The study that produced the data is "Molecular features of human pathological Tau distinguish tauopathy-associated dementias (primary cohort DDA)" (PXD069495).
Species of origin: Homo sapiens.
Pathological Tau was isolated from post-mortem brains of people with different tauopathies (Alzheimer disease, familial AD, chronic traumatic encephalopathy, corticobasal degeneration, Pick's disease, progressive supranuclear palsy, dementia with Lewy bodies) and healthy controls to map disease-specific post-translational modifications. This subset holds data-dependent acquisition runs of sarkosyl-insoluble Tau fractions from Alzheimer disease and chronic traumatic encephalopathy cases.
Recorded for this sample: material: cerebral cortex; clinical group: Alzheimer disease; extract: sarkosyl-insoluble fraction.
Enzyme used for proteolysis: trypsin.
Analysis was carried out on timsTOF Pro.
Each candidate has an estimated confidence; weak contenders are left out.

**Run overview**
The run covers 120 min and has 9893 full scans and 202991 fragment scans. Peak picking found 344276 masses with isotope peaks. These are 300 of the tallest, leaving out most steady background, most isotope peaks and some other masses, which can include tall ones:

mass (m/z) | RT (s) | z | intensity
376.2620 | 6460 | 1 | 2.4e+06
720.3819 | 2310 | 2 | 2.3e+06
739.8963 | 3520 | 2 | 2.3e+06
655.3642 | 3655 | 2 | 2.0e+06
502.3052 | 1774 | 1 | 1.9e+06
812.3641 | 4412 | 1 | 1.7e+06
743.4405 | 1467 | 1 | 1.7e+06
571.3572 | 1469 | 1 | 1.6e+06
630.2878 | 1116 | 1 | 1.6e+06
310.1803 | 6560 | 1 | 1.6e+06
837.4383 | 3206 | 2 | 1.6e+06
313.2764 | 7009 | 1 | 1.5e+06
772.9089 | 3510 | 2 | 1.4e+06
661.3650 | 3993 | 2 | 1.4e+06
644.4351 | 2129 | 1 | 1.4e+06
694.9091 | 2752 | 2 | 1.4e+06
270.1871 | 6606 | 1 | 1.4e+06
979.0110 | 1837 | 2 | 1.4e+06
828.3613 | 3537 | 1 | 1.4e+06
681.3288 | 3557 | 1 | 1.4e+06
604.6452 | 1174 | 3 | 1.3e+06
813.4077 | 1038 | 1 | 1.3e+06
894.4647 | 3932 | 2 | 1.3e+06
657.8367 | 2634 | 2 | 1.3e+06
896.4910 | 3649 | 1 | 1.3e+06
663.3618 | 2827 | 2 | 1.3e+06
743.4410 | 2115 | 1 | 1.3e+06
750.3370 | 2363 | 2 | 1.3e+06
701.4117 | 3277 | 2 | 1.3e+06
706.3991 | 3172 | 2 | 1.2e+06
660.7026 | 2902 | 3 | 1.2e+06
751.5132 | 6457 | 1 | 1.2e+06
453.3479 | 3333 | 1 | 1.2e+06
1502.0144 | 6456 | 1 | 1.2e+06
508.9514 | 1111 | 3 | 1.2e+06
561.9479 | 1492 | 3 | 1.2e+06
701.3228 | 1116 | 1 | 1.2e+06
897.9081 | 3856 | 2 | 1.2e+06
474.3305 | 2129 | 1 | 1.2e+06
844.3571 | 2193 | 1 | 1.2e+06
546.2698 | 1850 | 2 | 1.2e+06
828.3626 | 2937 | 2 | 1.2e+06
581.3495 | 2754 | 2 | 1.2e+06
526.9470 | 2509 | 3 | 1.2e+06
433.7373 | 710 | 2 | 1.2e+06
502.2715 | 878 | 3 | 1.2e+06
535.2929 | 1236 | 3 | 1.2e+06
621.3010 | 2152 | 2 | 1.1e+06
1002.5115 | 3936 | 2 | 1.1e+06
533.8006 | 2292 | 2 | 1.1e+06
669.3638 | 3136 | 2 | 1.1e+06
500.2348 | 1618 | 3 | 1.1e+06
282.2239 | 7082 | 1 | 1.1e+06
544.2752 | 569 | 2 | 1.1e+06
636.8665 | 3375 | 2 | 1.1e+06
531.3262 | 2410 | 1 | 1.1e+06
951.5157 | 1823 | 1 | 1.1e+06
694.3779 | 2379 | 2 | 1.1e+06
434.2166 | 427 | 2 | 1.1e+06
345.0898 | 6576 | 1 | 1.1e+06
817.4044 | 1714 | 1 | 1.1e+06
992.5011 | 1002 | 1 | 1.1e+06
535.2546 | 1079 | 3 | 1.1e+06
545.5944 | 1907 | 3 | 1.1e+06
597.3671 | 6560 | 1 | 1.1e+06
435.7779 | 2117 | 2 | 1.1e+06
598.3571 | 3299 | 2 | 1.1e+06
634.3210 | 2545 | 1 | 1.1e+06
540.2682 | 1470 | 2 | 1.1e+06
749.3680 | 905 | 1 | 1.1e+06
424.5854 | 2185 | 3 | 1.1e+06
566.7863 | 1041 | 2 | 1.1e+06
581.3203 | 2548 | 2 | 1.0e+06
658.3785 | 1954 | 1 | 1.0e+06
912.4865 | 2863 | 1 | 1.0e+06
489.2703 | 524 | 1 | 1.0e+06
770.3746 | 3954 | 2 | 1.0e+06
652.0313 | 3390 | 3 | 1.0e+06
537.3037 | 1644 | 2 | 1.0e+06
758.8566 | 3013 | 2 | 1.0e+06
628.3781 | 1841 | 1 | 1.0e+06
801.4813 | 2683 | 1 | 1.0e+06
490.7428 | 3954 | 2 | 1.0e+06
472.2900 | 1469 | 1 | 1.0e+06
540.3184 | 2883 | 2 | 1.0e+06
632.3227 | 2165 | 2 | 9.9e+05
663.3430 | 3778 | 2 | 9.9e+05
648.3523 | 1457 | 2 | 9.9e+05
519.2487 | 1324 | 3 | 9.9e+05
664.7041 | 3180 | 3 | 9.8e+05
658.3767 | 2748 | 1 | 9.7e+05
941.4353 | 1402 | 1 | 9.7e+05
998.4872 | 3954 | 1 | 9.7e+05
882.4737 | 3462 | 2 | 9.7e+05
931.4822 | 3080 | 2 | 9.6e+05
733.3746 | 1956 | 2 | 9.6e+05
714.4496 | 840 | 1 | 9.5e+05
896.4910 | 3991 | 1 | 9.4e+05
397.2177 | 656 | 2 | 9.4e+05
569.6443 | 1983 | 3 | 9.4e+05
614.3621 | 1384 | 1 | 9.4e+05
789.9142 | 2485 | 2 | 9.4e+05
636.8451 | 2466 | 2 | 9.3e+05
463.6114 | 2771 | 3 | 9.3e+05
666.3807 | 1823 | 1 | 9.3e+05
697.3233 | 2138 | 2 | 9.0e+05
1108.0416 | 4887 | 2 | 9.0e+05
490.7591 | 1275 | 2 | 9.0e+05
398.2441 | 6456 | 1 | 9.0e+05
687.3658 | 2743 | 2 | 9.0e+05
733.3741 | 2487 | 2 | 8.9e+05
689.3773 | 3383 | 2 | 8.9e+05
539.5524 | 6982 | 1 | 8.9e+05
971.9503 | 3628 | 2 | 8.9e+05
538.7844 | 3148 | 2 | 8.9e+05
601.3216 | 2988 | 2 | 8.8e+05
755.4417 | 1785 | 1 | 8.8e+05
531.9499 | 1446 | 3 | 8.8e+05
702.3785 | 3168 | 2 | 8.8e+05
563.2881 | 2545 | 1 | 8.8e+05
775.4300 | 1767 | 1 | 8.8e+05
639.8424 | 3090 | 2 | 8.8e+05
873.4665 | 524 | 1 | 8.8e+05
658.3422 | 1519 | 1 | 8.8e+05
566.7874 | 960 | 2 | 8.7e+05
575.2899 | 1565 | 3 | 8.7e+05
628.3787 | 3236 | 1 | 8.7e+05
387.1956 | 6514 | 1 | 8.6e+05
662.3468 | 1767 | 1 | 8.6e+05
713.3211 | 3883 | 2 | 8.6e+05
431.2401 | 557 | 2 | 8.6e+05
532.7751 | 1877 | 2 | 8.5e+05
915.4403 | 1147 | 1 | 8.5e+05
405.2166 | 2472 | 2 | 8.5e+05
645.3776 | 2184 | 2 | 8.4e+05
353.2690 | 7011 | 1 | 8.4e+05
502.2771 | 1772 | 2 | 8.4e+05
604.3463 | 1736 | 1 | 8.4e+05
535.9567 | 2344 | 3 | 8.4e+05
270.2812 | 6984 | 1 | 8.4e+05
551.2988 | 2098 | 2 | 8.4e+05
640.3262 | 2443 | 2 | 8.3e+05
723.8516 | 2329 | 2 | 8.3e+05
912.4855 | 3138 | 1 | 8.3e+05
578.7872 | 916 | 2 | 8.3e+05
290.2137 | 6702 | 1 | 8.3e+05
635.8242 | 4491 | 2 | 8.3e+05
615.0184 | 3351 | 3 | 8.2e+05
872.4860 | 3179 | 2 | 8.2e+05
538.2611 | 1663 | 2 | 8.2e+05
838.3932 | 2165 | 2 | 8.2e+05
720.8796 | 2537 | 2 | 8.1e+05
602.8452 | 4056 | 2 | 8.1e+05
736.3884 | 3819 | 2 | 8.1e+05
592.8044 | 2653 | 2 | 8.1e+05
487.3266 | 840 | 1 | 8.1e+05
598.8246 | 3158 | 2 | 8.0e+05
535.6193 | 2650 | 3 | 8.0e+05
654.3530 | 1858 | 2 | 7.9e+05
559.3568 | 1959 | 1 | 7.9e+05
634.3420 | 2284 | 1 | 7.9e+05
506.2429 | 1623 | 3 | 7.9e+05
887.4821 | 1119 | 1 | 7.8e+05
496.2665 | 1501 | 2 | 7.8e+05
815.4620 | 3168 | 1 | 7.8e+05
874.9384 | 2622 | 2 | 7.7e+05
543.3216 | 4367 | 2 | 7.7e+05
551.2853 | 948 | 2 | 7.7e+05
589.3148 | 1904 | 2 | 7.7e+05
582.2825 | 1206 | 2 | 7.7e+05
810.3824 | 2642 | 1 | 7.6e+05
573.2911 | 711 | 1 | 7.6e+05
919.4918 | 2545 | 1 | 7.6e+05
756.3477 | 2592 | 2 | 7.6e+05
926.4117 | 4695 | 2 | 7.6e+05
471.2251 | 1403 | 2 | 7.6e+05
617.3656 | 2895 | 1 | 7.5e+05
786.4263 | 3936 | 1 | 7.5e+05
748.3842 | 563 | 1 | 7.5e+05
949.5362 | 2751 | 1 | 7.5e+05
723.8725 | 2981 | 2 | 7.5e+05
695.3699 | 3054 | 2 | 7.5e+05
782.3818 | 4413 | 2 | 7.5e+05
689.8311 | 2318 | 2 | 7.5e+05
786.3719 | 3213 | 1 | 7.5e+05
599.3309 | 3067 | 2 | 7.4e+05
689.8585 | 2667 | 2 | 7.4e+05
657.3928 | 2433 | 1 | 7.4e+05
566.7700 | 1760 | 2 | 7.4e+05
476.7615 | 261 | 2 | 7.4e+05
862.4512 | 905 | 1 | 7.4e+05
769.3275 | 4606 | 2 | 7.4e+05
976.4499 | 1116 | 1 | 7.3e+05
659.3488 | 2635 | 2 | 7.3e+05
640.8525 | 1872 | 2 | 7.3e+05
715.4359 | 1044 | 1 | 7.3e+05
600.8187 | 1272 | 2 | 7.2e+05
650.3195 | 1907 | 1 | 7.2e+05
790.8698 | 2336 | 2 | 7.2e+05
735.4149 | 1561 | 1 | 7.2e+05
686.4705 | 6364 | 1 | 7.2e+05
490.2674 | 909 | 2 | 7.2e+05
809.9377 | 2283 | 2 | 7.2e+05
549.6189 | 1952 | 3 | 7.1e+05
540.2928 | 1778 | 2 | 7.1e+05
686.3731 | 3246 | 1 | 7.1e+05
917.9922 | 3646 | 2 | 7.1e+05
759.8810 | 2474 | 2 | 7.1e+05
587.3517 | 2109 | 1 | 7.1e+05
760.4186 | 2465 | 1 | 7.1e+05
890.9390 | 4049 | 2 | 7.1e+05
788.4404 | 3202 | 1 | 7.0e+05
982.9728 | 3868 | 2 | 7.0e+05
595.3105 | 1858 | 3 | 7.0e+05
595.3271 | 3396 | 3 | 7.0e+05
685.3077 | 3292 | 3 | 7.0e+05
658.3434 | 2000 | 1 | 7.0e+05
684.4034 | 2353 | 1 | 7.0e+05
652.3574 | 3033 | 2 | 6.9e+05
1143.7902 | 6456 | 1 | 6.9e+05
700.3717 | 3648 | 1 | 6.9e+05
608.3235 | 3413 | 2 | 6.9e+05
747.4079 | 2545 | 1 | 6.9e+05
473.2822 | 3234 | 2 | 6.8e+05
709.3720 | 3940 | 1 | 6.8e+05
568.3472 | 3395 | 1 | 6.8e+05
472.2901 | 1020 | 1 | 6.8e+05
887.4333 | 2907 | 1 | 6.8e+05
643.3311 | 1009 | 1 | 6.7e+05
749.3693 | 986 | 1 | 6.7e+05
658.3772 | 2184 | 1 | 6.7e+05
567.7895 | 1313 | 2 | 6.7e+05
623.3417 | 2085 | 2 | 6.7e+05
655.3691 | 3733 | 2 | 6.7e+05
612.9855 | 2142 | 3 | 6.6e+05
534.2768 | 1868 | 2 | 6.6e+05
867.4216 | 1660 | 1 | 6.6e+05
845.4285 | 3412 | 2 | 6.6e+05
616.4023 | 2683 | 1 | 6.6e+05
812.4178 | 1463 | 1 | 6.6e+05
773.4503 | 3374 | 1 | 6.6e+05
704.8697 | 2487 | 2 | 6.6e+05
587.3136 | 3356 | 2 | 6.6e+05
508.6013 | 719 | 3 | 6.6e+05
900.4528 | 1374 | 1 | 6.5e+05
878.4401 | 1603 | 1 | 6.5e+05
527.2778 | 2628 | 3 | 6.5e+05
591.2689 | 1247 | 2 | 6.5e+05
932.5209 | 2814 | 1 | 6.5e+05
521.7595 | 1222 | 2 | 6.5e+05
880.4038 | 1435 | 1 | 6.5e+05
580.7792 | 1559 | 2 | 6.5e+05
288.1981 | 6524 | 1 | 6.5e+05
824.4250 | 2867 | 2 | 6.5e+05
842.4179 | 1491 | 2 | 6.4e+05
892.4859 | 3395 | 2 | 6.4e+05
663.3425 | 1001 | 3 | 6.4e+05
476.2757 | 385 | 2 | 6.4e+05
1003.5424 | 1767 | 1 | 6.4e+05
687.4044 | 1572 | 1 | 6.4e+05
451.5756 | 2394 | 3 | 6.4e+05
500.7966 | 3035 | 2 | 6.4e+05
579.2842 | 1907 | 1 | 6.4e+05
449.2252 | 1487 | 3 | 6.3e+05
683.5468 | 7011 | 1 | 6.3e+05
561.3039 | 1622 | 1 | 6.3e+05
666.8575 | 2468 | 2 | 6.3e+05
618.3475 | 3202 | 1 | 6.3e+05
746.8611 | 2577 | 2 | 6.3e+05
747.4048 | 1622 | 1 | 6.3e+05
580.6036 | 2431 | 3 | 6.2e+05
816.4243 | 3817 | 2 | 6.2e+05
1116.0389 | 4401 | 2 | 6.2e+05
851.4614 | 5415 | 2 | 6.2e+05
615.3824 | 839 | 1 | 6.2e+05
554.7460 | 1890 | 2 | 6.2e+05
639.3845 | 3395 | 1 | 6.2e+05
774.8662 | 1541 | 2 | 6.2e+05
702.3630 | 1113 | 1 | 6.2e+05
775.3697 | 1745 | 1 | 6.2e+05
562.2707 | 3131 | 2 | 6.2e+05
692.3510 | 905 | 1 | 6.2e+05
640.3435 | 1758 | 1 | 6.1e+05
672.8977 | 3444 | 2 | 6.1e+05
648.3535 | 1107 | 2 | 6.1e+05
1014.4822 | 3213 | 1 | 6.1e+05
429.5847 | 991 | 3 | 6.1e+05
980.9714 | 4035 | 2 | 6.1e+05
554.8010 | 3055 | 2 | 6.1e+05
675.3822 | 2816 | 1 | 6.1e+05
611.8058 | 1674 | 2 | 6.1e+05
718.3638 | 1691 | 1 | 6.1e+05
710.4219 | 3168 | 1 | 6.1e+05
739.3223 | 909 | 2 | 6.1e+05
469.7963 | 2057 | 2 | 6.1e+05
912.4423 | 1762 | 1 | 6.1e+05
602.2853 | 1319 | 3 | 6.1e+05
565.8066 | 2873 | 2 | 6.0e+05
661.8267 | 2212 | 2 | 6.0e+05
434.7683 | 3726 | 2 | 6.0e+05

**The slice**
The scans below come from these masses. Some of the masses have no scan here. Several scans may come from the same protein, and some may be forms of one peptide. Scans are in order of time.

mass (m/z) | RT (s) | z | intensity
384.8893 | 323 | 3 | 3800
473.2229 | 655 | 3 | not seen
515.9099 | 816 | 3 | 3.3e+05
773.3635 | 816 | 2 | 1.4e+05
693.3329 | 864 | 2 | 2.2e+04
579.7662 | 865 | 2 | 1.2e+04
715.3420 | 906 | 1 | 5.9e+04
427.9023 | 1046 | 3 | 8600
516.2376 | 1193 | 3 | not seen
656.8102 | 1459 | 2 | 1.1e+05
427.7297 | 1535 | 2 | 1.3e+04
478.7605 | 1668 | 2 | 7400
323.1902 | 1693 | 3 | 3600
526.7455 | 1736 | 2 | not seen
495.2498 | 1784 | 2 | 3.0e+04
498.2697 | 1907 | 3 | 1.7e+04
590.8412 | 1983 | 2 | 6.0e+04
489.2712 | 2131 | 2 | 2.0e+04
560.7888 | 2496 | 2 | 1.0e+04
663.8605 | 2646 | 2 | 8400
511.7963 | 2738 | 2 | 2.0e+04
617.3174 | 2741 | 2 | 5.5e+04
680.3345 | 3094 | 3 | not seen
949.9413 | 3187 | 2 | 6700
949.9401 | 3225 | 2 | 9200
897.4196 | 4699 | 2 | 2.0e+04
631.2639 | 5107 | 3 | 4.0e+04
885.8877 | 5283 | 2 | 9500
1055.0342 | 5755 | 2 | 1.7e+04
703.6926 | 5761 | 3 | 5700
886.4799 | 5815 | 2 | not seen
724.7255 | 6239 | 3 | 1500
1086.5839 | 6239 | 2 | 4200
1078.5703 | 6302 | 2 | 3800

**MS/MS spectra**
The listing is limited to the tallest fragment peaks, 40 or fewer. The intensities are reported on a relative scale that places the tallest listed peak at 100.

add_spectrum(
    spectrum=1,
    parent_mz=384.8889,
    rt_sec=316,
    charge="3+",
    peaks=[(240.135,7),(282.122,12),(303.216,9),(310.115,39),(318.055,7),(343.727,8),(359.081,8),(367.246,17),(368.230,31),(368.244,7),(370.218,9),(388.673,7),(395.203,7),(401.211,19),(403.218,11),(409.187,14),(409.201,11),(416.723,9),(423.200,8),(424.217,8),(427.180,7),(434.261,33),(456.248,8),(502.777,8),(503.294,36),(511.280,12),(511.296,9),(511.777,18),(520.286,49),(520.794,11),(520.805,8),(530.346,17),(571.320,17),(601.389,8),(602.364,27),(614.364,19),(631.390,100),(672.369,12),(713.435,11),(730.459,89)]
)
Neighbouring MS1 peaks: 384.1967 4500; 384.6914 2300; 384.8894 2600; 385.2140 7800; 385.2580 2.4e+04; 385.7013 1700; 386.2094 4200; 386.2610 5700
Peaks accounted for: y2 at 303.22, internal-GDH at 310.12, a4 at 395.20, internal-GDHV at 409.19, b8-H2O²⁺ at 416.72, b4 at 423.20, y7²⁺ at 434.26, y9-H2O²⁺ at 511.28, y9-NH3²⁺ at 511.78, y9²⁺ at 520.29, y4 at 530.35, y5-NH3 at 614.36, y5 at 631.39, y6-NH3 at 713.44, y6 at 730.46
Top candidate: LGDHVTNLRK (confidence 99%)
Source protein: Ferritin heavy chain (FTH1, P02794)

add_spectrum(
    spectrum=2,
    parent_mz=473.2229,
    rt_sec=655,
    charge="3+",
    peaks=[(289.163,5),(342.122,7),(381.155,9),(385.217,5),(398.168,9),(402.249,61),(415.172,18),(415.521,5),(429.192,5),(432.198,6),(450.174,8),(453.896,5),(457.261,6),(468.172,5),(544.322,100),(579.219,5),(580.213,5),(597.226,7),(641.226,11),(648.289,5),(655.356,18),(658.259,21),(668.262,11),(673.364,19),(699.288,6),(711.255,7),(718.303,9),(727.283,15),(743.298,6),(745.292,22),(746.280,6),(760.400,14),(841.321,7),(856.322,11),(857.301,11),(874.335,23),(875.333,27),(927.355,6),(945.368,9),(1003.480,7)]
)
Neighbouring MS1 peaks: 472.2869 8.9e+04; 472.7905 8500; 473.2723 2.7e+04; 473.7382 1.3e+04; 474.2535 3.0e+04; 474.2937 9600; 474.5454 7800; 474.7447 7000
Peaks accounted for: y2 at 289.16, internal-HQD at 381.16, y3-NH3 at 385.22, y3 at 402.25, b3 at 415.17, internal-YHQ at 429.19, y5 at 544.32, b5-NH3 at 641.23, y6-H2O at 655.36, b5 at 658.26, y6 at 673.36, b6-H2O at 727.28, b6 at 745.29, y7 at 760.40, b7-H2O at 856.32, b7-NH3 at 857.30, b7 at 874.34, b8-H2O at 927.36, b8 at 945.37, y9 at 1003.48
Top candidate: NYHQDSEAAINR (confidence 99%)
Source protein: Ferritin heavy chain (FTH1, P02794)

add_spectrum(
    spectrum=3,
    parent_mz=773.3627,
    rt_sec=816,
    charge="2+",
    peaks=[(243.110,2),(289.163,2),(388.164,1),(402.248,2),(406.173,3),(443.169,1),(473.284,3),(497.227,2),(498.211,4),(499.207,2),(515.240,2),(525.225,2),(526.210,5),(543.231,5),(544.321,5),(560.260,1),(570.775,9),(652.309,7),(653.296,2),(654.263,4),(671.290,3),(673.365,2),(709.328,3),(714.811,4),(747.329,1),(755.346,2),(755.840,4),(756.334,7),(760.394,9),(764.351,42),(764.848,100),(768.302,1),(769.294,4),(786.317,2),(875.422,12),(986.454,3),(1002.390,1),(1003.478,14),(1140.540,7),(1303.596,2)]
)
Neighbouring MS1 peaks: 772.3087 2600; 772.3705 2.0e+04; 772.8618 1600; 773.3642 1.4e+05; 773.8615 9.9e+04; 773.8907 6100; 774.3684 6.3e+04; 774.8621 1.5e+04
Relative to scan 2, this peptide measures about 128.06 Da heavier. Recurring here: scan 2's y2, y3, y5, y6, y7 and y9. Moved by the same mass: scan 2's b3 to 543.23 (b4 here), b5 to 786.32 (b6 here), b7 to 1002.39 (b8 here).
Peaks accounted for: b2 at 243.11, y2 at 289.16, b3-H2O at 388.16, y3 at 402.25, b3 at 406.17, y4 at 473.28, a4 at 515.24, b4-H2O at 525.23, b4-NH3 at 526.21, b4 at 543.23, y5 at 544.32, y10²⁺ at 570.78, y11²⁺ at 652.31, b5-NH3 at 654.26, b5 at 671.29, y6 at 673.37, y12²⁺ at 709.33, y7 at 760.39, prec-H2O²⁺ at 764.35, prec-NH3²⁺ at 764.85, b6-H2O at 768.30, b6-NH3 at 769.29, b6 at 786.32, y8 at 875.42, y9-NH3 at 986.45, b8 at 1002.39, y9 at 1003.48, y10 at 1140.54, y11 at 1303.60
Top candidate: QNYHQDSEAAINR (confidence 99%)
Source protein: Ferritin heavy chain (FTH1, P02794)

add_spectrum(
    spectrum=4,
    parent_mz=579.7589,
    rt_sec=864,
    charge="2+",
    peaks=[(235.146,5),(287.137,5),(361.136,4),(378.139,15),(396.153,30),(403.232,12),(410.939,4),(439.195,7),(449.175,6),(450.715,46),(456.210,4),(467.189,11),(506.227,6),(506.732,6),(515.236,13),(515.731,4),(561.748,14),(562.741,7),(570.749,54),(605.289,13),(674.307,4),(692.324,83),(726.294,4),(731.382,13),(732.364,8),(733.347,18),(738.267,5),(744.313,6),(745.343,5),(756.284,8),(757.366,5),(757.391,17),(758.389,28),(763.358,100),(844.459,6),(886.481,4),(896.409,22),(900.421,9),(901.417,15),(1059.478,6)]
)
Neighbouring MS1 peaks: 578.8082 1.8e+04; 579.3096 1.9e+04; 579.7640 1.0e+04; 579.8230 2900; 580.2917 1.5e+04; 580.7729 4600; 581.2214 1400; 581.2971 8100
Peaks accounted for: y2-NH3 at 287.14, internal-ASSD at 361.14, b3-H2O at 378.14, b3 at 396.15, y3 at 403.23, a4 at 439.20, b4-H2O at 449.18, y8²⁺ at 450.72, b4 at 467.19, y9-H2O²⁺ at 506.23, y9-H2O²⁺ isotope at 506.73, y9²⁺ at 515.24, prec-H2O²⁺ at 570.75, y5 at 605.29, y6-H2O at 674.31, y6 at 692.32, b7-H2O at 738.27, y7-H2O at 745.34, b7 at 756.28, y7 at 763.36, y8 at 900.42
Top candidate: EEHASSDVER (confidence 99%)
Source protein: Ras-related protein Rab-8B (RAB8B, Q92930)

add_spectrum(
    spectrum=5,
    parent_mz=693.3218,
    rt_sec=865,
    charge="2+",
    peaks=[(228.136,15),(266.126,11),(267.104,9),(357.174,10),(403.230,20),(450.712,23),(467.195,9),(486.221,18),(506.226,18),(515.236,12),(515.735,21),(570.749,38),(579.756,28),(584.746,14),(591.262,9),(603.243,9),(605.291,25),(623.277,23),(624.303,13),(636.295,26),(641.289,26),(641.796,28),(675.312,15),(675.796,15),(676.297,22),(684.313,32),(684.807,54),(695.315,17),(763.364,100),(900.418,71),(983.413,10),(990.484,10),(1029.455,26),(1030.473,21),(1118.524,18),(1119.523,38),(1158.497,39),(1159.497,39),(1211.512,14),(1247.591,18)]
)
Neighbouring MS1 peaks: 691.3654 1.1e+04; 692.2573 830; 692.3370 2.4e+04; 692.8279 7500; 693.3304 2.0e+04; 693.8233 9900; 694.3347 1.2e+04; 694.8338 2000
Against scan 4, the neutral mass is about 227.13 Da heavier. The two peak together, so the shorter may have broken off the longer in the ion source. Shared peaks include scan 4's y3, y5, y7, y8, y8²⁺ and y9²⁺. Moved by the same mass: that scan's b3 to 623.28 (b5 here), b7 to 983.41 (b9 here).
Peaks accounted for: b2 at 228.14, b3 at 357.17, y3 at 403.23, y8²⁺ at 450.71, b4 at 486.22, y9-H2O²⁺ at 506.23, y9²⁺ at 515.24, y10-H2O²⁺ at 570.75, y10²⁺ at 579.76, y5 at 605.29, b5 at 623.28, y11²⁺ at 636.30, b6-H2O at 676.30, prec-H2O²⁺ at 684.31, prec-NH3²⁺ at 684.81, y7 at 763.36, y8 at 900.42, b9 at 983.41, y9 at 1029.46, y10 at 1158.50, y10 isotope at 1159.50, b11 at 1211.51
Top candidate: NIEEHASSDVER (confidence 99%)
Source protein: Ras-related protein Rab-8B (RAB8B, Q92930)

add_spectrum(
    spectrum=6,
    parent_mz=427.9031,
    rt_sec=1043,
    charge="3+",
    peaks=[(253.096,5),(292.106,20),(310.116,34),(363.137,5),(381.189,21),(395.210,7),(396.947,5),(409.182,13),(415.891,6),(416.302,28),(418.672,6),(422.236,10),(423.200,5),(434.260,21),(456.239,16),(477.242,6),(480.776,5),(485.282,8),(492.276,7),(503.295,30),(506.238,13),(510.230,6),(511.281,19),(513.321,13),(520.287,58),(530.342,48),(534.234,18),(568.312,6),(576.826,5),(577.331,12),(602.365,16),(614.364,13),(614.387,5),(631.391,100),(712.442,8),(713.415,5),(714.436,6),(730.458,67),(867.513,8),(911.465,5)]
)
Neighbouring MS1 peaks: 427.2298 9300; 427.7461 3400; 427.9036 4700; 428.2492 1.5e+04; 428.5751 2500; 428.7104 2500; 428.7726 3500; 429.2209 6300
Compared with scan 1, the neutral mass is about 129.04 Da heavier. The peaks in common include scan 1's y4, y5, y6, y7²⁺ and y9²⁺.
Peaks accounted for: internal-DH at 253.10, internal-GDH at 310.12, internal-GDHV at 409.18, y3 at 416.30, internal-LGDH at 423.20, y7²⁺ at 434.26, internal-TNLR at 485.28, y9-H2O²⁺ at 511.28, y4-NH3 at 513.32, y9²⁺ at 520.29, y4 at 530.34, b5-H2O at 534.23, y10-NH3²⁺ at 568.31, y10²⁺ at 576.83, y5-NH3 at 614.36, y5 at 631.39, y6-H2O at 712.44, y6 at 730.46, y7 at 867.51
Top candidate: ELGDHVTNLRK (confidence 99%)
Source protein: Ferritin heavy chain (FTH1, P02794)

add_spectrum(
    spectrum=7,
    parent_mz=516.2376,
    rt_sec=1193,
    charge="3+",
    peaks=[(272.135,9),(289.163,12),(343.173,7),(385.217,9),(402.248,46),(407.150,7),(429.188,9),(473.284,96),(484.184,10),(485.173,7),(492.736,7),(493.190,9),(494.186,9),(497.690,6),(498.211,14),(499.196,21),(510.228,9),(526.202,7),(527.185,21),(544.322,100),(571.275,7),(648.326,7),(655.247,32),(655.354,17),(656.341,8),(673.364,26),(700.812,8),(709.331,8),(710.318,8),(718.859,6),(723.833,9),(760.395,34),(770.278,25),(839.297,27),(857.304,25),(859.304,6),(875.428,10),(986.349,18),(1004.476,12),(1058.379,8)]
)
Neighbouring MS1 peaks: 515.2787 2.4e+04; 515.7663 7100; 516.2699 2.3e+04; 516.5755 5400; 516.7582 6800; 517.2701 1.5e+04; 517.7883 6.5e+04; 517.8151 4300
Compared with scan 3, the neutral mass is about 0.98 Da heavier. Recurring here: that scan's y2, y3, y4, y5, y6, y7 and y8.
Peaks accounted for: y2-NH3 at 272.14, y2 at 289.16, y3-NH3 at 385.22, y3 at 402.25, internal-YHQ at 429.19, y4 at 473.28, b8-H2O²⁺ at 493.19, prec-H2O³⁺ at 510.23, b4-H2O at 526.20, b4-NH3 at 527.19, y5 at 544.32, b5-NH3 at 655.25, y6-H2O at 655.35, y6-NH3 at 656.34, y6 at 673.36, y12-H2O²⁺ at 700.81, y7 at 760.40, b6-NH3 at 770.28, b7-NH3 at 857.30, y8 at 875.43, b8-NH3 at 986.35
Top candidate: QN[Deamidated]YHQDSEAAINR (confidence 55%) / QNYHQ[Deamidated]DSEAAINR (confidence 40%)
Positional isomers that this scan does not fully resolve.
Source protein: Ferritin heavy chain (FTH1, P02794)

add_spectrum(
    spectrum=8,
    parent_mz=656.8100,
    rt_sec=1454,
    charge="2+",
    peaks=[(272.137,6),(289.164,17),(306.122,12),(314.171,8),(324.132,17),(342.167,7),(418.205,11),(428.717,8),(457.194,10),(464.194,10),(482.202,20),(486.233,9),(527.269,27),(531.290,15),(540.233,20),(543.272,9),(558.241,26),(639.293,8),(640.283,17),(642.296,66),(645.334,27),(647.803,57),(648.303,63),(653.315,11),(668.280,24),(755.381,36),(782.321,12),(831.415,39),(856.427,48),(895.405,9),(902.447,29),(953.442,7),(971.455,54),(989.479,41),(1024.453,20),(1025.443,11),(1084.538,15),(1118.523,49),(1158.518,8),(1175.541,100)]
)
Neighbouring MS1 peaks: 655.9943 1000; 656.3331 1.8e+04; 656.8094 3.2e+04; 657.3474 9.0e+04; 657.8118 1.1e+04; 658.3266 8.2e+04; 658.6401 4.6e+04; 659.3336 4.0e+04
Peaks accounted for: y2-NH3 at 272.14, y2 at 289.16, b3-H2O at 306.12, b3 at 324.13, y3 at 418.21, b5-H2O at 464.19, b5 at 482.20, y8-H2O²⁺ at 486.23, y4 at 531.29, a6 at 640.28, y5 at 645.33, prec-H2O²⁺ at 647.80, prec-NH3²⁺ at 648.30, b6 at 668.28, b7 at 782.32, y6 at 831.42, b8 at 895.41, y7 at 902.45, y8-H2O at 971.46, y8 at 989.48, b9 at 1024.45, y9 at 1118.52, y10-NH3 at 1158.52, y10 at 1175.54
Top candidate: HGESAWNLENR (confidence 99%)
Source protein: Phosphoglycerate mutase 1 (PGAM1, P18669)

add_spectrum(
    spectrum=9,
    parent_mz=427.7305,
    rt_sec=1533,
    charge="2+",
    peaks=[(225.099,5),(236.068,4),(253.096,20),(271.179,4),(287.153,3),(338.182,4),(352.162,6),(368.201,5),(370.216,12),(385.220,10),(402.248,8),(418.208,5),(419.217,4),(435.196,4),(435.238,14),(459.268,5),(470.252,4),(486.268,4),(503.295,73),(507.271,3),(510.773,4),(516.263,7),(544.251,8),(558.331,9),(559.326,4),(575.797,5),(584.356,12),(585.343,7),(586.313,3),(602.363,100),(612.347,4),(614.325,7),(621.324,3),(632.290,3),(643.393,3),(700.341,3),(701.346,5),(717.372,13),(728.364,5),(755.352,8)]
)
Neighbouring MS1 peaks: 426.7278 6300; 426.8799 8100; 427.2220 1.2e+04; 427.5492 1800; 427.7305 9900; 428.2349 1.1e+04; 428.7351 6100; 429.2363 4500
Peaks accounted for: a2 at 225.10, b2 at 253.10, y2-NH3 at 271.18, internal-HVT at 338.18, b3 at 352.16, y6²⁺ at 370.22, y3-NH3 at 385.22, y3 at 402.25, prec-NH3²⁺ at 419.22, b4-H2O at 435.20, y4-NH3 at 486.27, y4 at 503.30, y5-H2O at 584.36, y5-NH3 at 585.34, y5 at 602.36
Top candidate: DHVTNLR (confidence 98%)
Source protein: Ferritin heavy chain (FTH1, P02794)

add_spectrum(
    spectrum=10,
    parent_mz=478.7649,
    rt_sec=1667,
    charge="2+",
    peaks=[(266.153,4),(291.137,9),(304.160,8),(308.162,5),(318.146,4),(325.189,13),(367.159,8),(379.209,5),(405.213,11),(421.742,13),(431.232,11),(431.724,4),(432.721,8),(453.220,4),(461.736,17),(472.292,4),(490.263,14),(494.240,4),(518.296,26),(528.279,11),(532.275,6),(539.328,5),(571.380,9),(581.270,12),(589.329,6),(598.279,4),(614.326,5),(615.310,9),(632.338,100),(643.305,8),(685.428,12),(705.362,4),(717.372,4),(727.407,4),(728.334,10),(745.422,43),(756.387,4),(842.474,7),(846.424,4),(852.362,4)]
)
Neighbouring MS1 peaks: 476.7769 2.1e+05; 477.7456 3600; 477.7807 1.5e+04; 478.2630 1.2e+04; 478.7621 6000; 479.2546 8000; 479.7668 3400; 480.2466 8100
Peaks accounted for: y2 at 304.16, b3-NH3 at 308.16, b3 at 325.19, y3 at 405.21, y7²⁺ at 421.74, y4 at 518.30, y5-H2O at 614.33, y5-NH3 at 615.31, y5 at 632.34, y6-H2O at 727.41, y6 at 745.42, y7 at 842.47
Top candidate: NPINLTER (confidence 99%)
Source protein: RNA 3'-terminal phosphate cyclase (RTCA, O00442)

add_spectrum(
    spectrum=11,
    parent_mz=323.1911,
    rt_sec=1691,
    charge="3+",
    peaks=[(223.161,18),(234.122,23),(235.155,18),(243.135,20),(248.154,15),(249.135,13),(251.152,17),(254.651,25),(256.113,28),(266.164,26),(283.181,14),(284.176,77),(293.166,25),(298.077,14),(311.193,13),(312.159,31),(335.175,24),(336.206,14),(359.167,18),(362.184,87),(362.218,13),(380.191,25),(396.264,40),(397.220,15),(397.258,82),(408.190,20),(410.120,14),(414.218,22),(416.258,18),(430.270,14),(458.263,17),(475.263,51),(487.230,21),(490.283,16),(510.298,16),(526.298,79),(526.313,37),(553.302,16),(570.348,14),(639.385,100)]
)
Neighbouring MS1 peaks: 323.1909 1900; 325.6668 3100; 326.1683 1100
Peaks accounted for: y4-H2O²⁺ at 254.65, y2 at 284.18, y5-H2O²⁺ at 311.19, b3-NH3 at 312.16, internal-ELH-H2O at 362.18, internal-ELH at 380.19, y3 at 397.26, y4 at 526.30, b5-H2O at 553.30, y5 at 639.39
Top candidate: QSLLELHK (confidence 95%)
Source protein: Ferritin heavy chain (FTH1, P02794)

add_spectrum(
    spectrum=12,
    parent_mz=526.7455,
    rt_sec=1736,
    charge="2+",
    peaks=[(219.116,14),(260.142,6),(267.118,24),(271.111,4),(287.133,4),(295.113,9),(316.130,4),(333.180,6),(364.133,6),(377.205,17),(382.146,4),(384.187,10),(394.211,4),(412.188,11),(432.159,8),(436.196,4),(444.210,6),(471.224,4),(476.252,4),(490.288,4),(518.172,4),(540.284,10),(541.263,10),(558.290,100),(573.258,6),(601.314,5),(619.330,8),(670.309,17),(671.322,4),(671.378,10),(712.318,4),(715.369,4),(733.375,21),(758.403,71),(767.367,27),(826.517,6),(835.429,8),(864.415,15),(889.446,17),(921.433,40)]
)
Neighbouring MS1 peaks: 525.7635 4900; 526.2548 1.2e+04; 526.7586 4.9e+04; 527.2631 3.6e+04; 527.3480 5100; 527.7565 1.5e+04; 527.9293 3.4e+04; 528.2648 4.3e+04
Peaks accounted for: y3 at 377.21, internal-GMNE at 432.16, y4 at 490.29, y5-H2O at 601.31, y5 at 619.33, y6-H2O at 715.37, y6 at 733.38, y7 at 864.42, y8 at 921.43
Top candidate: MGMNEITEK (confidence 99%)
Source protein: AP-3 complex subunit beta-2 (AP3B2, Q13367)

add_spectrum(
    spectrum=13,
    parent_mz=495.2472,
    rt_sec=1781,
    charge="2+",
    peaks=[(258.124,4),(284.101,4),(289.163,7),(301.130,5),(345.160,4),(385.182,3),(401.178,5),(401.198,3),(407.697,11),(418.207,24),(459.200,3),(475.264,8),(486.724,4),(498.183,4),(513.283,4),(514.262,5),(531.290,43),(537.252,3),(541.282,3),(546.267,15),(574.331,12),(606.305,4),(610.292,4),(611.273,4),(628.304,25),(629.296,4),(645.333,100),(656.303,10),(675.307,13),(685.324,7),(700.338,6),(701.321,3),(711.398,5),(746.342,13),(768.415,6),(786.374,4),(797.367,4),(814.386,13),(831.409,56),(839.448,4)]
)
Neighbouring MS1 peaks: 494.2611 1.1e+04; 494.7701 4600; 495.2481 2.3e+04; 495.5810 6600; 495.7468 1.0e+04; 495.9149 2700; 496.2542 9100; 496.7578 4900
Compared with scan 8, this peptide measures about 323.13 Da lighter. Recurring here: scan 8's y2, y3, y4, y5 and y6. Shifted by that mass: scan 8's b6 to 345.16 (b3 here), b7 to 459.20 (b4 here), b9 to 701.32 (b6 here).
Peaks accounted for: internal-AW at 258.12, y2 at 289.16, internal-WN at 301.13, b3 at 345.16, y3-NH3 at 401.18, y6-NH3²⁺ at 407.70, y3 at 418.21, b4 at 459.20, y4-H2O at 513.28, y4-NH3 at 514.26, y4 at 531.29, y5-NH3 at 628.30, y5 at 645.33, b6 at 701.32, b7-H2O at 797.37, y6-NH3 at 814.39, y6 at 831.41
Top candidate: SAWNLENR (confidence 99%)
Source protein: Phosphoglycerate mutase 1 (PGAM1, P18669)

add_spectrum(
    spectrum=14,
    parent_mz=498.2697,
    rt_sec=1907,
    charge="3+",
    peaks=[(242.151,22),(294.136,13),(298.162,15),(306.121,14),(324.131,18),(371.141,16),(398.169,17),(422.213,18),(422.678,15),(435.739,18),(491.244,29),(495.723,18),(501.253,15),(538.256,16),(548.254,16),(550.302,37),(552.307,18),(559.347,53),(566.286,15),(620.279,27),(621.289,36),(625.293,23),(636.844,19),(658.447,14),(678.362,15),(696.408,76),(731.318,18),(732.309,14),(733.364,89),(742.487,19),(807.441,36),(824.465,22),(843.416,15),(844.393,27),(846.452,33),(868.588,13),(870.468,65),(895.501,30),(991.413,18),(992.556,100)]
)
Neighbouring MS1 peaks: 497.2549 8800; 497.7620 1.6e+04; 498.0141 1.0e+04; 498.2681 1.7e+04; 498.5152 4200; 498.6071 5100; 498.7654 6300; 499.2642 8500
Peaks accounted for: b2 at 242.15, internal-HGE-H2O at 306.12, internal-HGE at 324.13, b4 at 501.25, y5 at 559.35, internal-PAQHGE at 620.28, y6 at 696.41, y7-NH3 at 807.44, y7 at 824.47, y8 at 895.50, y9 at 992.56
Top candidate: LQMQPAQHGEIIK (confidence 99%)
Source protein: AP-3 complex subunit beta-2 (AP3B2, Q13367) (or a close relative)

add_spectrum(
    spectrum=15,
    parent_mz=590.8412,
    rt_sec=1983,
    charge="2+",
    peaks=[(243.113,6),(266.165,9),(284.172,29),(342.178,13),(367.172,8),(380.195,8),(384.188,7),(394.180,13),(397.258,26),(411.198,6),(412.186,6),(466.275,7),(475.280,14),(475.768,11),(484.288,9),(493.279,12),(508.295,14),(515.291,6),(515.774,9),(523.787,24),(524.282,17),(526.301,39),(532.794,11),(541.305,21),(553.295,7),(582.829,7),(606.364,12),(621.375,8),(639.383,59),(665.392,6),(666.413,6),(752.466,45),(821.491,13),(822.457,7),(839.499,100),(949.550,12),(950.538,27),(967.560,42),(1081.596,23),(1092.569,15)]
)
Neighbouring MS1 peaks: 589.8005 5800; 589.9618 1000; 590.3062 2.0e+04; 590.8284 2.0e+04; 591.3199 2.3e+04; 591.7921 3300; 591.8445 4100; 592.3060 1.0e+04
Compared with scan 11, this peptide measures about 213.12 Da heavier. The peaks in common include that scan's y2, y3, y4 and y5.
Peaks accounted for: y2 at 284.17, b3 at 342.18, internal-ELH at 380.20, y3 at 397.26, b4-H2O at 411.20, b4-NH3 at 412.19, y8-H2O²⁺ at 475.28, y8-NH3²⁺ at 475.77, y8²⁺ at 484.29, internal-LELH at 493.28, y4-H2O at 508.30, b5-H2O at 524.28, y4 at 526.30, y9-NH3²⁺ at 532.79, y9²⁺ at 541.31, y5-H2O at 621.38, y5 at 639.38, y6 at 752.47, y7-H2O at 821.49, y7 at 839.50, y8-H2O at 949.55, y8-NH3 at 950.54, y8 at 967.56, y9 at 1081.60
Top candidate: VNQSLLELHK (confidence 99%)
Source protein: Ferritin heavy chain (FTH1, P02794)

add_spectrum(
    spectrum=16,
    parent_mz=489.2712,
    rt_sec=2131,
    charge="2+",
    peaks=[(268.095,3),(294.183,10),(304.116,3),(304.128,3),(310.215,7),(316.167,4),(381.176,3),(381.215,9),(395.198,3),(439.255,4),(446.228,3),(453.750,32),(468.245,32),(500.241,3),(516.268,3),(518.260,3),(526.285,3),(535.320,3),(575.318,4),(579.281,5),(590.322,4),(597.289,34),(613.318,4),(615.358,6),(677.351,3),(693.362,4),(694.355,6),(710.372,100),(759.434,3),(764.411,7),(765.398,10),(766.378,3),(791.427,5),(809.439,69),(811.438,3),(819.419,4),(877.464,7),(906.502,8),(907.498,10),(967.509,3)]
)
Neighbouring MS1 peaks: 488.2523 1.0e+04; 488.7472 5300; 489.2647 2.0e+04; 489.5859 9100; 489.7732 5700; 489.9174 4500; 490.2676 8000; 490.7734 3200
Peaks accounted for: y2 at 294.18, internal-ESS at 304.12, internal-PVL at 310.22, y3 at 381.22, internal-PVLE at 439.26, y8²⁺ at 453.75, y4 at 468.25, internal-PVLES at 526.29, y5-H2O at 579.28, y5 at 597.29, internal-PVLESS at 613.32, y6 at 710.37, y7-H2O at 791.43, y7 at 809.44, y8 at 906.50
Top candidate: APVLESSFK (confidence 99%)
Source protein: AP-3 complex subunit beta-2 (AP3B2, Q13367)

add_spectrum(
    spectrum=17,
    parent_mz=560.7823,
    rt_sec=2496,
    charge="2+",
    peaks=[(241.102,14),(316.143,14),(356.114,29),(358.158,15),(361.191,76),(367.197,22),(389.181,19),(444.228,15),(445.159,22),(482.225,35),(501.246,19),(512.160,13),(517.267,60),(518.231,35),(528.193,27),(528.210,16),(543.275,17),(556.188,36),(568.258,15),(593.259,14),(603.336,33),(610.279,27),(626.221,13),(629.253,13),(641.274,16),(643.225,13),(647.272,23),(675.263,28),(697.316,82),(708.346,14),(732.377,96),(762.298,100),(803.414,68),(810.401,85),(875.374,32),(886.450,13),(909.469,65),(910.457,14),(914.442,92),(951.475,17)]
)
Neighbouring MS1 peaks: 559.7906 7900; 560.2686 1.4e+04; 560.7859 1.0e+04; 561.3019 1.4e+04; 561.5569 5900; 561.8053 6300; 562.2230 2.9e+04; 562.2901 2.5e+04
Peaks accounted for: b4 at 389.18, internal-AEED at 445.16, y9²⁺ at 517.27, b5 at 518.23, y5 at 603.34, b6-H2O at 629.25, b6 at 647.27, y6 at 732.38, b7 at 762.30, y7 at 803.41, b8 at 875.37, y8 at 886.45
Top candidate: SFT[Dehydrated]AEEDIVK (confidence 85%) / S[Dehydrated]FTAEEDIVK (confidence 5%)
Positional isomers that this scan does not fully resolve.
Source protein: AP-3 complex subunit beta-2 (AP3B2, Q13367)

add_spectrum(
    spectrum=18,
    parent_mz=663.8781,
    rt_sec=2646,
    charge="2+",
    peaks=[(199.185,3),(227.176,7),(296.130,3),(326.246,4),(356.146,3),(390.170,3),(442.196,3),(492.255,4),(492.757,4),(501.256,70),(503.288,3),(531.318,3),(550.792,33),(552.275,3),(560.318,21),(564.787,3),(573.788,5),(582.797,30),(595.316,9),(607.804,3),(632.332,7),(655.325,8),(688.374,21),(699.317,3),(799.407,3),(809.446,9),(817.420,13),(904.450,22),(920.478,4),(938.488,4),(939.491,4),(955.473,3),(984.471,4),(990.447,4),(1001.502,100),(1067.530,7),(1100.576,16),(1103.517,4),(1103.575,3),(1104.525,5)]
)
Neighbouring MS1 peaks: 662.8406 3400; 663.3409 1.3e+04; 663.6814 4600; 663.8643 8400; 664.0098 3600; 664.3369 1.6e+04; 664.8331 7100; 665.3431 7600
Peaks accounted for: b2 at 227.18, b3 at 326.25, internal-PSEQ at 442.20, y10-H2O²⁺ at 492.26, y10-H2O²⁺ isotope at 492.76, y10²⁺ at 501.26, y5 at 503.29, y11²⁺ at 550.79, y6 at 560.32, y7 at 688.37, y8-H2O at 799.41, y8 at 817.42, y9 at 904.45, y10-NH3 at 984.47, y10 at 1001.50, y11 at 1100.58
Top candidate: LIVPSEQGGALSR (confidence 99%)
Source protein: AP-3 complex subunit beta-2 (AP3B2, Q13367)

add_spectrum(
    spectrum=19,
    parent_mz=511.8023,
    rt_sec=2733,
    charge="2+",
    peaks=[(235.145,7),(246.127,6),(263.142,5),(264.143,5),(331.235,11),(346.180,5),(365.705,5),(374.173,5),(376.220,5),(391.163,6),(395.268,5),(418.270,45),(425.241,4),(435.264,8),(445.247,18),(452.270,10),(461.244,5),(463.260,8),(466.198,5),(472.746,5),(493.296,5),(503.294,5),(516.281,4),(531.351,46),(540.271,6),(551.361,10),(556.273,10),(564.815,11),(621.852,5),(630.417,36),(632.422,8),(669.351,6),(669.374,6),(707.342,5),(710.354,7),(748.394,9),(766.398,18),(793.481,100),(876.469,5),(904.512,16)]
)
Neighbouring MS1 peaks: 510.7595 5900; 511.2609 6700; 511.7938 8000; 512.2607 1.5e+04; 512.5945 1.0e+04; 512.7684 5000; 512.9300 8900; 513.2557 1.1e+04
Peaks accounted for: y3 at 331.24, internal-YVL at 376.22, y4 at 418.27, y8-H2O²⁺ at 452.27, y5 at 531.35, y6 at 630.42, y7 at 793.48, y8-NH3 at 904.51
Top candidate: TQYVLSLAK (confidence 99%)
Source protein: AP-3 complex subunit beta-2 (AP3B2, Q13367)

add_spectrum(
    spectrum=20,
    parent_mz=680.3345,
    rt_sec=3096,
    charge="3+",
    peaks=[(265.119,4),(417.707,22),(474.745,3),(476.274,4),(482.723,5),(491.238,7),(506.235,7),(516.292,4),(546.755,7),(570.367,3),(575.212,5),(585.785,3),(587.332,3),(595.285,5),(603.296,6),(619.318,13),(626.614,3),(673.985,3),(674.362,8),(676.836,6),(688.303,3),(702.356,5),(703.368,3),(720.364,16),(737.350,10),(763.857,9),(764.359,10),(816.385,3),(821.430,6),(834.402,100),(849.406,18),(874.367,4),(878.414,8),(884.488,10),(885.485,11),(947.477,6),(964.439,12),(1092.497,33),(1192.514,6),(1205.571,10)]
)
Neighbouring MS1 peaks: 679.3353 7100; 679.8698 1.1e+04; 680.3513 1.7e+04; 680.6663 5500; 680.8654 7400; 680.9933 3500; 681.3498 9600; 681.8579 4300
Peaks accounted for: y7²⁺ at 417.71, y4 at 476.27, b8²⁺ at 482.72, b4 at 506.24, b9²⁺ at 546.76, internal-PSC[Propionamide]ES at 575.21, b10²⁺ at 603.30, b5 at 619.32, b6-H2O at 702.36, b6 at 720.36, y6 at 737.35, y7-H2O at 816.39, y7 at 834.40, b7 at 849.41, y8 at 947.48, b8 at 964.44, b9 at 1092.50, b10 at 1205.57
Top candidate: RYADLTEDQLPSC[Propionamide]ESLK (confidence 99%)
Source protein: Phosphoglycerate mutase 1 (PGAM1, P18669)

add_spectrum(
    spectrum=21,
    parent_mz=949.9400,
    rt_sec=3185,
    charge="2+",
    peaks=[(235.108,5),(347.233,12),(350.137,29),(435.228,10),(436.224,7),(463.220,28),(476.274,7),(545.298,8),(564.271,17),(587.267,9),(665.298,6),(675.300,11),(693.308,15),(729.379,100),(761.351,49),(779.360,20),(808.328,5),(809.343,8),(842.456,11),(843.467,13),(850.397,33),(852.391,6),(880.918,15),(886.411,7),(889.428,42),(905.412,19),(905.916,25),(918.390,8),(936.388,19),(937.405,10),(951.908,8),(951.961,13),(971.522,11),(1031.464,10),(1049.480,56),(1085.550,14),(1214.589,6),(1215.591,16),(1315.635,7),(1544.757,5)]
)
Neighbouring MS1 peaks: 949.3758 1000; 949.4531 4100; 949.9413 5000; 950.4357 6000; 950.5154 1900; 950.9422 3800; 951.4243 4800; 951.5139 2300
Peaks accounted for: b2 at 235.11, y3 at 347.23, b3 at 350.14, a4 at 435.23, b4 at 463.22, y4 at 476.27, b5 at 564.27, b6-H2O at 675.30, b6 at 693.31, b7 at 808.33, y7 at 850.40, b8-H2O at 918.39, b8 at 936.39, b9-H2O at 1031.46, b9 at 1049.48
Top candidate: YADLTEDQLP[Oxidation]SC[Propionamide]ESLK (confidence 55%)
Source protein: Phosphoglycerate mutase 1 (PGAM1, P18669), if the peptide is right

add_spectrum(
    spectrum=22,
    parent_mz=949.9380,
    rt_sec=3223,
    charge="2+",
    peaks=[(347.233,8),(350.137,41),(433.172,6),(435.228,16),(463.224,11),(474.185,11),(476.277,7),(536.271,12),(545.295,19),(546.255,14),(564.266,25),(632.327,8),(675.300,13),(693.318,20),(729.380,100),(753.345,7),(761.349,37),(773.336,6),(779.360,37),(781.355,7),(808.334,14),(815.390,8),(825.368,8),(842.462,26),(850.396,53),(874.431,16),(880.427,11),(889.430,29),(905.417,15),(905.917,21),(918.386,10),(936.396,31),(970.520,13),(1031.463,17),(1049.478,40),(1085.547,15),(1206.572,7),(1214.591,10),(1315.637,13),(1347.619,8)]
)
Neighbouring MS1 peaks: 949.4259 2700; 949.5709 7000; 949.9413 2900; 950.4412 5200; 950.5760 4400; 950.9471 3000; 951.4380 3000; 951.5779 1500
Peaks accounted for: y3 at 347.23, b3 at 350.14, a4 at 435.23, b4 at 463.22, internal-TEDQ at 474.19, y4 at 476.28, a5 at 536.27, b5-H2O at 546.26, b5 at 564.27, b6-H2O at 675.30, b6 at 693.32, b7 at 808.33, y7 at 850.40, b8-H2O at 918.39, b8 at 936.40, b9-H2O at 1031.46, b9 at 1049.48, y10 at 1206.57
Top candidate: YADLTEDQLP[Oxidation]SC[Propionamide]ESLK (confidence 60%)
Source protein: Phosphoglycerate mutase 1 (PGAM1, P18669), if the peptide is right

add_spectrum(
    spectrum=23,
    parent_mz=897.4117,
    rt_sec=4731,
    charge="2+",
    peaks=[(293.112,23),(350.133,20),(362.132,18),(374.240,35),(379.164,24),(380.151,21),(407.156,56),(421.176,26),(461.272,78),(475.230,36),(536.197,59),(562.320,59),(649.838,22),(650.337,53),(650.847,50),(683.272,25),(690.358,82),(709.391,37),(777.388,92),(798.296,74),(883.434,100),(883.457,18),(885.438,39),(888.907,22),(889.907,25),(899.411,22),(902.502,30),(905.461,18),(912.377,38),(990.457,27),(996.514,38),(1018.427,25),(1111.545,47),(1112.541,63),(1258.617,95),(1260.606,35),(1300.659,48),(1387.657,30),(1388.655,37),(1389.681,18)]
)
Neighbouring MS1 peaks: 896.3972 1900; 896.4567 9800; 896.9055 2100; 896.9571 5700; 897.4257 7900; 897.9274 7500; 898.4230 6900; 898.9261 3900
Peaks accounted for: internal-YE at 293.11, internal-GYE at 350.13, y3 at 374.24, a4 at 379.16, b4 at 407.16, y4 at 461.27, b5 at 536.20, y5 at 562.32, b6 at 683.27, y6 at 709.39, b7 at 798.30, y7 at 883.43, y8 at 996.51, y9 at 1111.55, y9 isotope at 1112.54, y10 at 1258.62, y11 at 1387.66, y11 isotope at 1388.66
Top candidate: DAGYEFDIC[Propionamide]FTSVQK (confidence 99%)
Source protein: Phosphoglycerate mutase 1 (PGAM1, P18669)

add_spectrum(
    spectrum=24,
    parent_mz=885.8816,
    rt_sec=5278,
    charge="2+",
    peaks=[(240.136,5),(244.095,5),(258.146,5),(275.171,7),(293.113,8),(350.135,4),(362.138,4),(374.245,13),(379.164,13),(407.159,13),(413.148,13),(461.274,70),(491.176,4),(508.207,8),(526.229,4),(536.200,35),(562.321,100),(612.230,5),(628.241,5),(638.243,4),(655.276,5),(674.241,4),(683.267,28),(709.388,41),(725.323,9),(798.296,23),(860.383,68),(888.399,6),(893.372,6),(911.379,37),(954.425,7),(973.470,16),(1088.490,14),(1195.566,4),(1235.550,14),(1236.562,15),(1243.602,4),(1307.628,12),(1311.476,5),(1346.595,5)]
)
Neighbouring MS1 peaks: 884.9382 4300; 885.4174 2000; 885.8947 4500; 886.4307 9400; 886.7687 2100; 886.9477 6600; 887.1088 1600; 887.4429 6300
Compared with scan 23, the neutral mass is about 23.06 Da lighter. Shared peaks include that scan's b4, b5, b6, b7, y3, y4, y5 and y6. Moved by the same mass: scan 23's y7 to 860.38, y8 to 973.47, y9 to 1088.49, y10 to 1235.55.
Peaks accounted for: b3 at 244.10, y2-NH3 at 258.15, y2 at 275.17, internal-YE at 293.11, internal-GYE at 350.14, y3 at 374.25, a4 at 379.16, b4 at 407.16, y4 at 461.27, a5 at 508.21, b5 at 536.20, y5 at 562.32, a6 at 655.28, b6 at 683.27, y6 at 709.39, b7 at 798.30, y7 at 860.38, b8-H2O at 893.37, b8 at 911.38, y8 at 973.47, y9 at 1088.49, y10 at 1235.55, y10 isotope at 1236.56, y11-H2O at 1346.60
Top candidate: DAGYEFDIC[Trioxidation]FTSVQK (confidence 90%)
Source protein: Phosphoglycerate mutase 1 (PGAM1, P18669)

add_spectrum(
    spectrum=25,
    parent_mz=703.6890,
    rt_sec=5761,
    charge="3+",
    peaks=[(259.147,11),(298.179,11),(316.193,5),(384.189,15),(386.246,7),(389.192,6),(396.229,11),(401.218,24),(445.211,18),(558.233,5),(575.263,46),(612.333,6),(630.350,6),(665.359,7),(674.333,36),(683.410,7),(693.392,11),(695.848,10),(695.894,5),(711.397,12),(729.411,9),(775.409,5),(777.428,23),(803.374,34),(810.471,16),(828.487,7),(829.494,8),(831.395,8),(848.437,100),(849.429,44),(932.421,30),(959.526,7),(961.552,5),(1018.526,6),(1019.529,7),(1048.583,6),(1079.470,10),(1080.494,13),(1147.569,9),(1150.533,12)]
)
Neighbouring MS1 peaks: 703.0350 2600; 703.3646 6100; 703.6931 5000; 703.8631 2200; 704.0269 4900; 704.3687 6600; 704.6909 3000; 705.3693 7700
Peaks accounted for: b3-H2O at 298.18, b3 at 316.19, y3-NH3 at 384.19, y3 at 401.22, y4-NH3 at 558.23, y4 at 575.26, b7-H2O at 612.33, b7 at 630.35, y5 at 674.33, b8-H2O at 711.40, b8 at 729.41, y6 at 803.37, b9-H2O at 810.47, b9 at 828.49, y7 at 932.42, b10 at 959.53, y9 at 1150.53
Top candidate: TTLVAGSVVMAFEEVC[Propionamide]PER (confidence 99%)
Source protein: AP-3 complex subunit beta-2 (AP3B2, Q13367)

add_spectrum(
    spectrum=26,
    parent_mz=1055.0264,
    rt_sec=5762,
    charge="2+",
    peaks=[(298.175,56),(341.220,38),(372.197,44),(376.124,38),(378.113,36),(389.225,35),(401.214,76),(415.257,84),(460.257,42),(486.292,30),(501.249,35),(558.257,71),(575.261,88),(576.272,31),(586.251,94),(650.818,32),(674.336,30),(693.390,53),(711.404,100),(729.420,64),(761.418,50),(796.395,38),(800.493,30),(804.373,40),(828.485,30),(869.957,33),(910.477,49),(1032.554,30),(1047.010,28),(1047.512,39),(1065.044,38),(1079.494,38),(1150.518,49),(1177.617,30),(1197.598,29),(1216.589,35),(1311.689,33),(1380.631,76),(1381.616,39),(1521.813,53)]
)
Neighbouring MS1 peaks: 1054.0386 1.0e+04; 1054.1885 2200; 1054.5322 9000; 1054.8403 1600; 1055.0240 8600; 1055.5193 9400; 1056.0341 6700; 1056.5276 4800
Same neutral mass as scan 25, in a different charge state and at about the same time. The peaks in common include scan 25's b8, b9, y3, y4, y5 and y9.
Peaks accounted for: b3-H2O at 298.18, internal-LVAG at 341.22, y3 at 401.21, b4 at 415.26, b5 at 486.29, y4 at 575.26, y5 at 674.34, b8-H2O at 711.40, b8 at 729.42, a9 at 800.49, b9 at 828.49, y8 at 1079.49, y9 at 1150.52, b12 at 1177.62, y11 at 1380.63
Top candidate: TTLVAGSVVMAFEEVC[Propionamide]PER (confidence 99%)
Source protein: AP-3 complex subunit beta-2 (AP3B2, Q13367)

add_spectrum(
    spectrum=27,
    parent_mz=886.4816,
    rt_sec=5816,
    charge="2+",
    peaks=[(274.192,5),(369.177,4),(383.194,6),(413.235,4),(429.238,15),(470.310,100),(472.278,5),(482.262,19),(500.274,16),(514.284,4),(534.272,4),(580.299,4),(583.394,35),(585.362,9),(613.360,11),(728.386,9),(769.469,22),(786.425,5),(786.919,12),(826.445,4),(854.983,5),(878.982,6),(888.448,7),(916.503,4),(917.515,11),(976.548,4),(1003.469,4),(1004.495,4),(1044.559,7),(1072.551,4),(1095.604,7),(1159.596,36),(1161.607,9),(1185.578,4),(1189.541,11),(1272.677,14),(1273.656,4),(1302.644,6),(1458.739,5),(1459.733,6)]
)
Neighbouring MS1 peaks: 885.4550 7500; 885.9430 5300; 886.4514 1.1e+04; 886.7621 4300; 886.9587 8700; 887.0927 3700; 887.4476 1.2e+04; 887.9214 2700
Peaks accounted for: y2 at 274.19, b4 at 429.24, y4 at 470.31, a5 at 472.28, b5-H2O at 482.26, b5 at 500.27, y9²⁺ at 580.30, y5 at 583.39, a6 at 585.36, b6 at 613.36, b7 at 728.39, y6 at 769.47, y13²⁺ at 786.43, y7 at 916.50, b9 at 1003.47, y8 at 1044.56, y9-CH4SO at 1095.60, y9 at 1159.60, b10 at 1189.54, y10 at 1272.68, b11 at 1302.64, y12 at 1458.74, y12 isotope at 1459.73
Top candidate: TVLDAIDQM[Oxidation]WLPVVR (confidence 99%)
Source protein: Phosphoglycerate mutase 1 (PGAM1, P18669) (or a close relative)

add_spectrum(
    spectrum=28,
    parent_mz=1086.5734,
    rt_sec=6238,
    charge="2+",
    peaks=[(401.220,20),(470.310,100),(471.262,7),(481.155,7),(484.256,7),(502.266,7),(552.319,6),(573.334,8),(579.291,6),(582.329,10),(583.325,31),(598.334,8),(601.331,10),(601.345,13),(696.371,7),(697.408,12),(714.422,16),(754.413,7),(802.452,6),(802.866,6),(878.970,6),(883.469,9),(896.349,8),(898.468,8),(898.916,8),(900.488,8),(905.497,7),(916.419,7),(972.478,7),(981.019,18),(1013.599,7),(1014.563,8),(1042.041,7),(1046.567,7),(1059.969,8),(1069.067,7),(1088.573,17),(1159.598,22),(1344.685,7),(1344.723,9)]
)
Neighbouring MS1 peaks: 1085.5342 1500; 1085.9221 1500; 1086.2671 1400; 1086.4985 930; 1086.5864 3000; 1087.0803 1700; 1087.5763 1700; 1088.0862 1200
Peaks accounted for: b3 at 401.22, y4 at 470.31, b4-H2O at 484.26, b4 at 502.27, b5-H2O at 583.33, b5 at 601.33, b6 at 714.42, b8 at 900.49, y9 at 1159.60
Top candidate: TLWTVLDAIDQM[Oxidation]WLPVVR (confidence 90%)
Source protein: Phosphoglycerate mutase 1 (PGAM1, P18669) (or a close relative)

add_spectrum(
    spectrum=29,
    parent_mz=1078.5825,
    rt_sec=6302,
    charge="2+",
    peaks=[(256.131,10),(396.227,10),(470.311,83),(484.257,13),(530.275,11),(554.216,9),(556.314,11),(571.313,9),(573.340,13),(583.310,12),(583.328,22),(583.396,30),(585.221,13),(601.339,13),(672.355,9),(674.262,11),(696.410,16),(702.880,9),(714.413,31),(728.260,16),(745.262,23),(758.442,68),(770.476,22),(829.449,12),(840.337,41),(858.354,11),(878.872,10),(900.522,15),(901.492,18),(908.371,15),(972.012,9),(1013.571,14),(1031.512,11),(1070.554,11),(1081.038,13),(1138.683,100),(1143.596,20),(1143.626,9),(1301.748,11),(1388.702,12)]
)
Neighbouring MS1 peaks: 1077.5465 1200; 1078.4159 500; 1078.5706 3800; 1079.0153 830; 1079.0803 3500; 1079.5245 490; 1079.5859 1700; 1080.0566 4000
Compared with scan 28, the neutral mass is about 15.98 Da lighter. Shared peaks include that scan's b5 and y4. Moved by the same mass: that scan's y9 to 1143.60.
Peaks accounted for: y4 at 470.31, b4-H2O at 484.26, a5 at 573.34, b5-H2O at 583.33, y5 at 583.40, b5 at 601.34, b6-H2O at 696.41, b7 at 829.45, y7 at 900.52, b9 at 1013.57, y9 at 1143.60
Top candidate: TLWTVLDAIDQMWLPVVR (confidence 90%)
Source protein: Phosphoglycerate mutase 1 (PGAM1, P18669) (or a close relative)

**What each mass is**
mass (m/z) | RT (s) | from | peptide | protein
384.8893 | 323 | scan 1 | LGDHVTNLRK | FTH1
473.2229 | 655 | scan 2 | NYHQDSEAAINR | FTH1
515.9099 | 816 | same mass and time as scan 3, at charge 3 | QNYHQDSEAAINR | FTH1
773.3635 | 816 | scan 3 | QNYHQDSEAAINR | FTH1
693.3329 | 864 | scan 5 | NIEEHASSDVER | RAB8B
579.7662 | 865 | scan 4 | EEHASSDVER | RAB8B
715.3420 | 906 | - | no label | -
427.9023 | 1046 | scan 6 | ELGDHVTNLRK | FTH1
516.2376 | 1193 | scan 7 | QN[Deamidated]YHQDSEAAINR (site uncertain) | FTH1
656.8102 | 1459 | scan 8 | HGESAWNLENR | PGAM1
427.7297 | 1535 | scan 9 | DHVTNLR | FTH1
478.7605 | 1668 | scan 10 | NPINLTER | RTCA
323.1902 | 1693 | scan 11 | QSLLELHK | FTH1
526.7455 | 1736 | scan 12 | MGMNEITEK | AP3B2
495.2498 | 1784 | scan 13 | SAWNLENR | PGAM1
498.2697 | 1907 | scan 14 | LQMQPAQHGEIIK | AP3B2 (or a close relative)
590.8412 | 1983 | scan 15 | VNQSLLELHK | FTH1
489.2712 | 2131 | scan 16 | APVLESSFK | AP3B2
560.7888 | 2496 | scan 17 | SFT[Dehydrated]AEEDIVK (site uncertain) | AP3B2
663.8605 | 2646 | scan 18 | LIVPSEQGGALSR | AP3B2
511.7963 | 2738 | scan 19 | TQYVLSLAK | AP3B2
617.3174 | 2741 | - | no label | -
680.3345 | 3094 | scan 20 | RYADLTEDQLPSC[Propionamide]ESLK | PGAM1
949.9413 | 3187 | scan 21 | YADLTEDQLP[Oxidation]SC[Propionamide]ESLK (uncertain) | PGAM1, if the peptide is right
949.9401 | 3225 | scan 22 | YADLTEDQLP[Oxidation]SC[Propionamide]ESLK (uncertain) | PGAM1, if the peptide is right
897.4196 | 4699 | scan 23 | DAGYEFDIC[Propionamide]FTSVQK | PGAM1
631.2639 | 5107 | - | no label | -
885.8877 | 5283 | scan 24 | DAGYEFDIC[Trioxidation]FTSVQK | PGAM1
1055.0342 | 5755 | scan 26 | TTLVAGSVVMAFEEVC[Propionamide]PER | AP3B2
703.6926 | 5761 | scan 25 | TTLVAGSVVMAFEEVC[Propionamide]PER | AP3B2
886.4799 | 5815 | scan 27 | TVLDAIDQM[Oxidation]WLPVVR | PGAM1 (or a close relative)
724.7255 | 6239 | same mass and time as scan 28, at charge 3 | TLWTVLDAIDQM[Oxidation]WLPVVR | PGAM1 (or a close relative)
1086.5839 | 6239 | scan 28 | TLWTVLDAIDQM[Oxidation]WLPVVR | PGAM1 (or a close relative)
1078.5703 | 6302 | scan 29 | TLWTVLDAIDQMWLPVVR | PGAM1 (or a close relative)

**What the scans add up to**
- Scans 1, 2, 3, 6, 7, 9, 11 and 15: 7 peptides of Ferritin heavy chain (FTH1, P02794). These scans cover residues 11-23, 111-120 and 148-158 of its 183 residues.
- Scans 4 and 5: 2 peptides of Ras-related protein Rab-8B (RAB8B, Q92930). These scans cover residues 105-116 of its 207 residues.
- Scans 8, 13, 20, 23, 24, 27, 28 and 29: 6 peptides of Phosphoglycerate mutase 1 (PGAM1, P18669). These scans cover residues 11-21, 47-61, 66-83 and 141-157 of its 254 residues. 2 of the peptides could also come from a close relative. Scans 21 and 22 may belong here too.
- Scans 12, 14, 16, 17, 18, 19, 25 and 26: 7 peptides of AP-3 complex subunit beta-2 (AP3B2, Q13367). These scans cover residues 195-213, 474-486, 529-538, 560-568, 585-597, 609-617 and 990-998 of its 1082 residues. 1 of the peptides could also come from a close relative.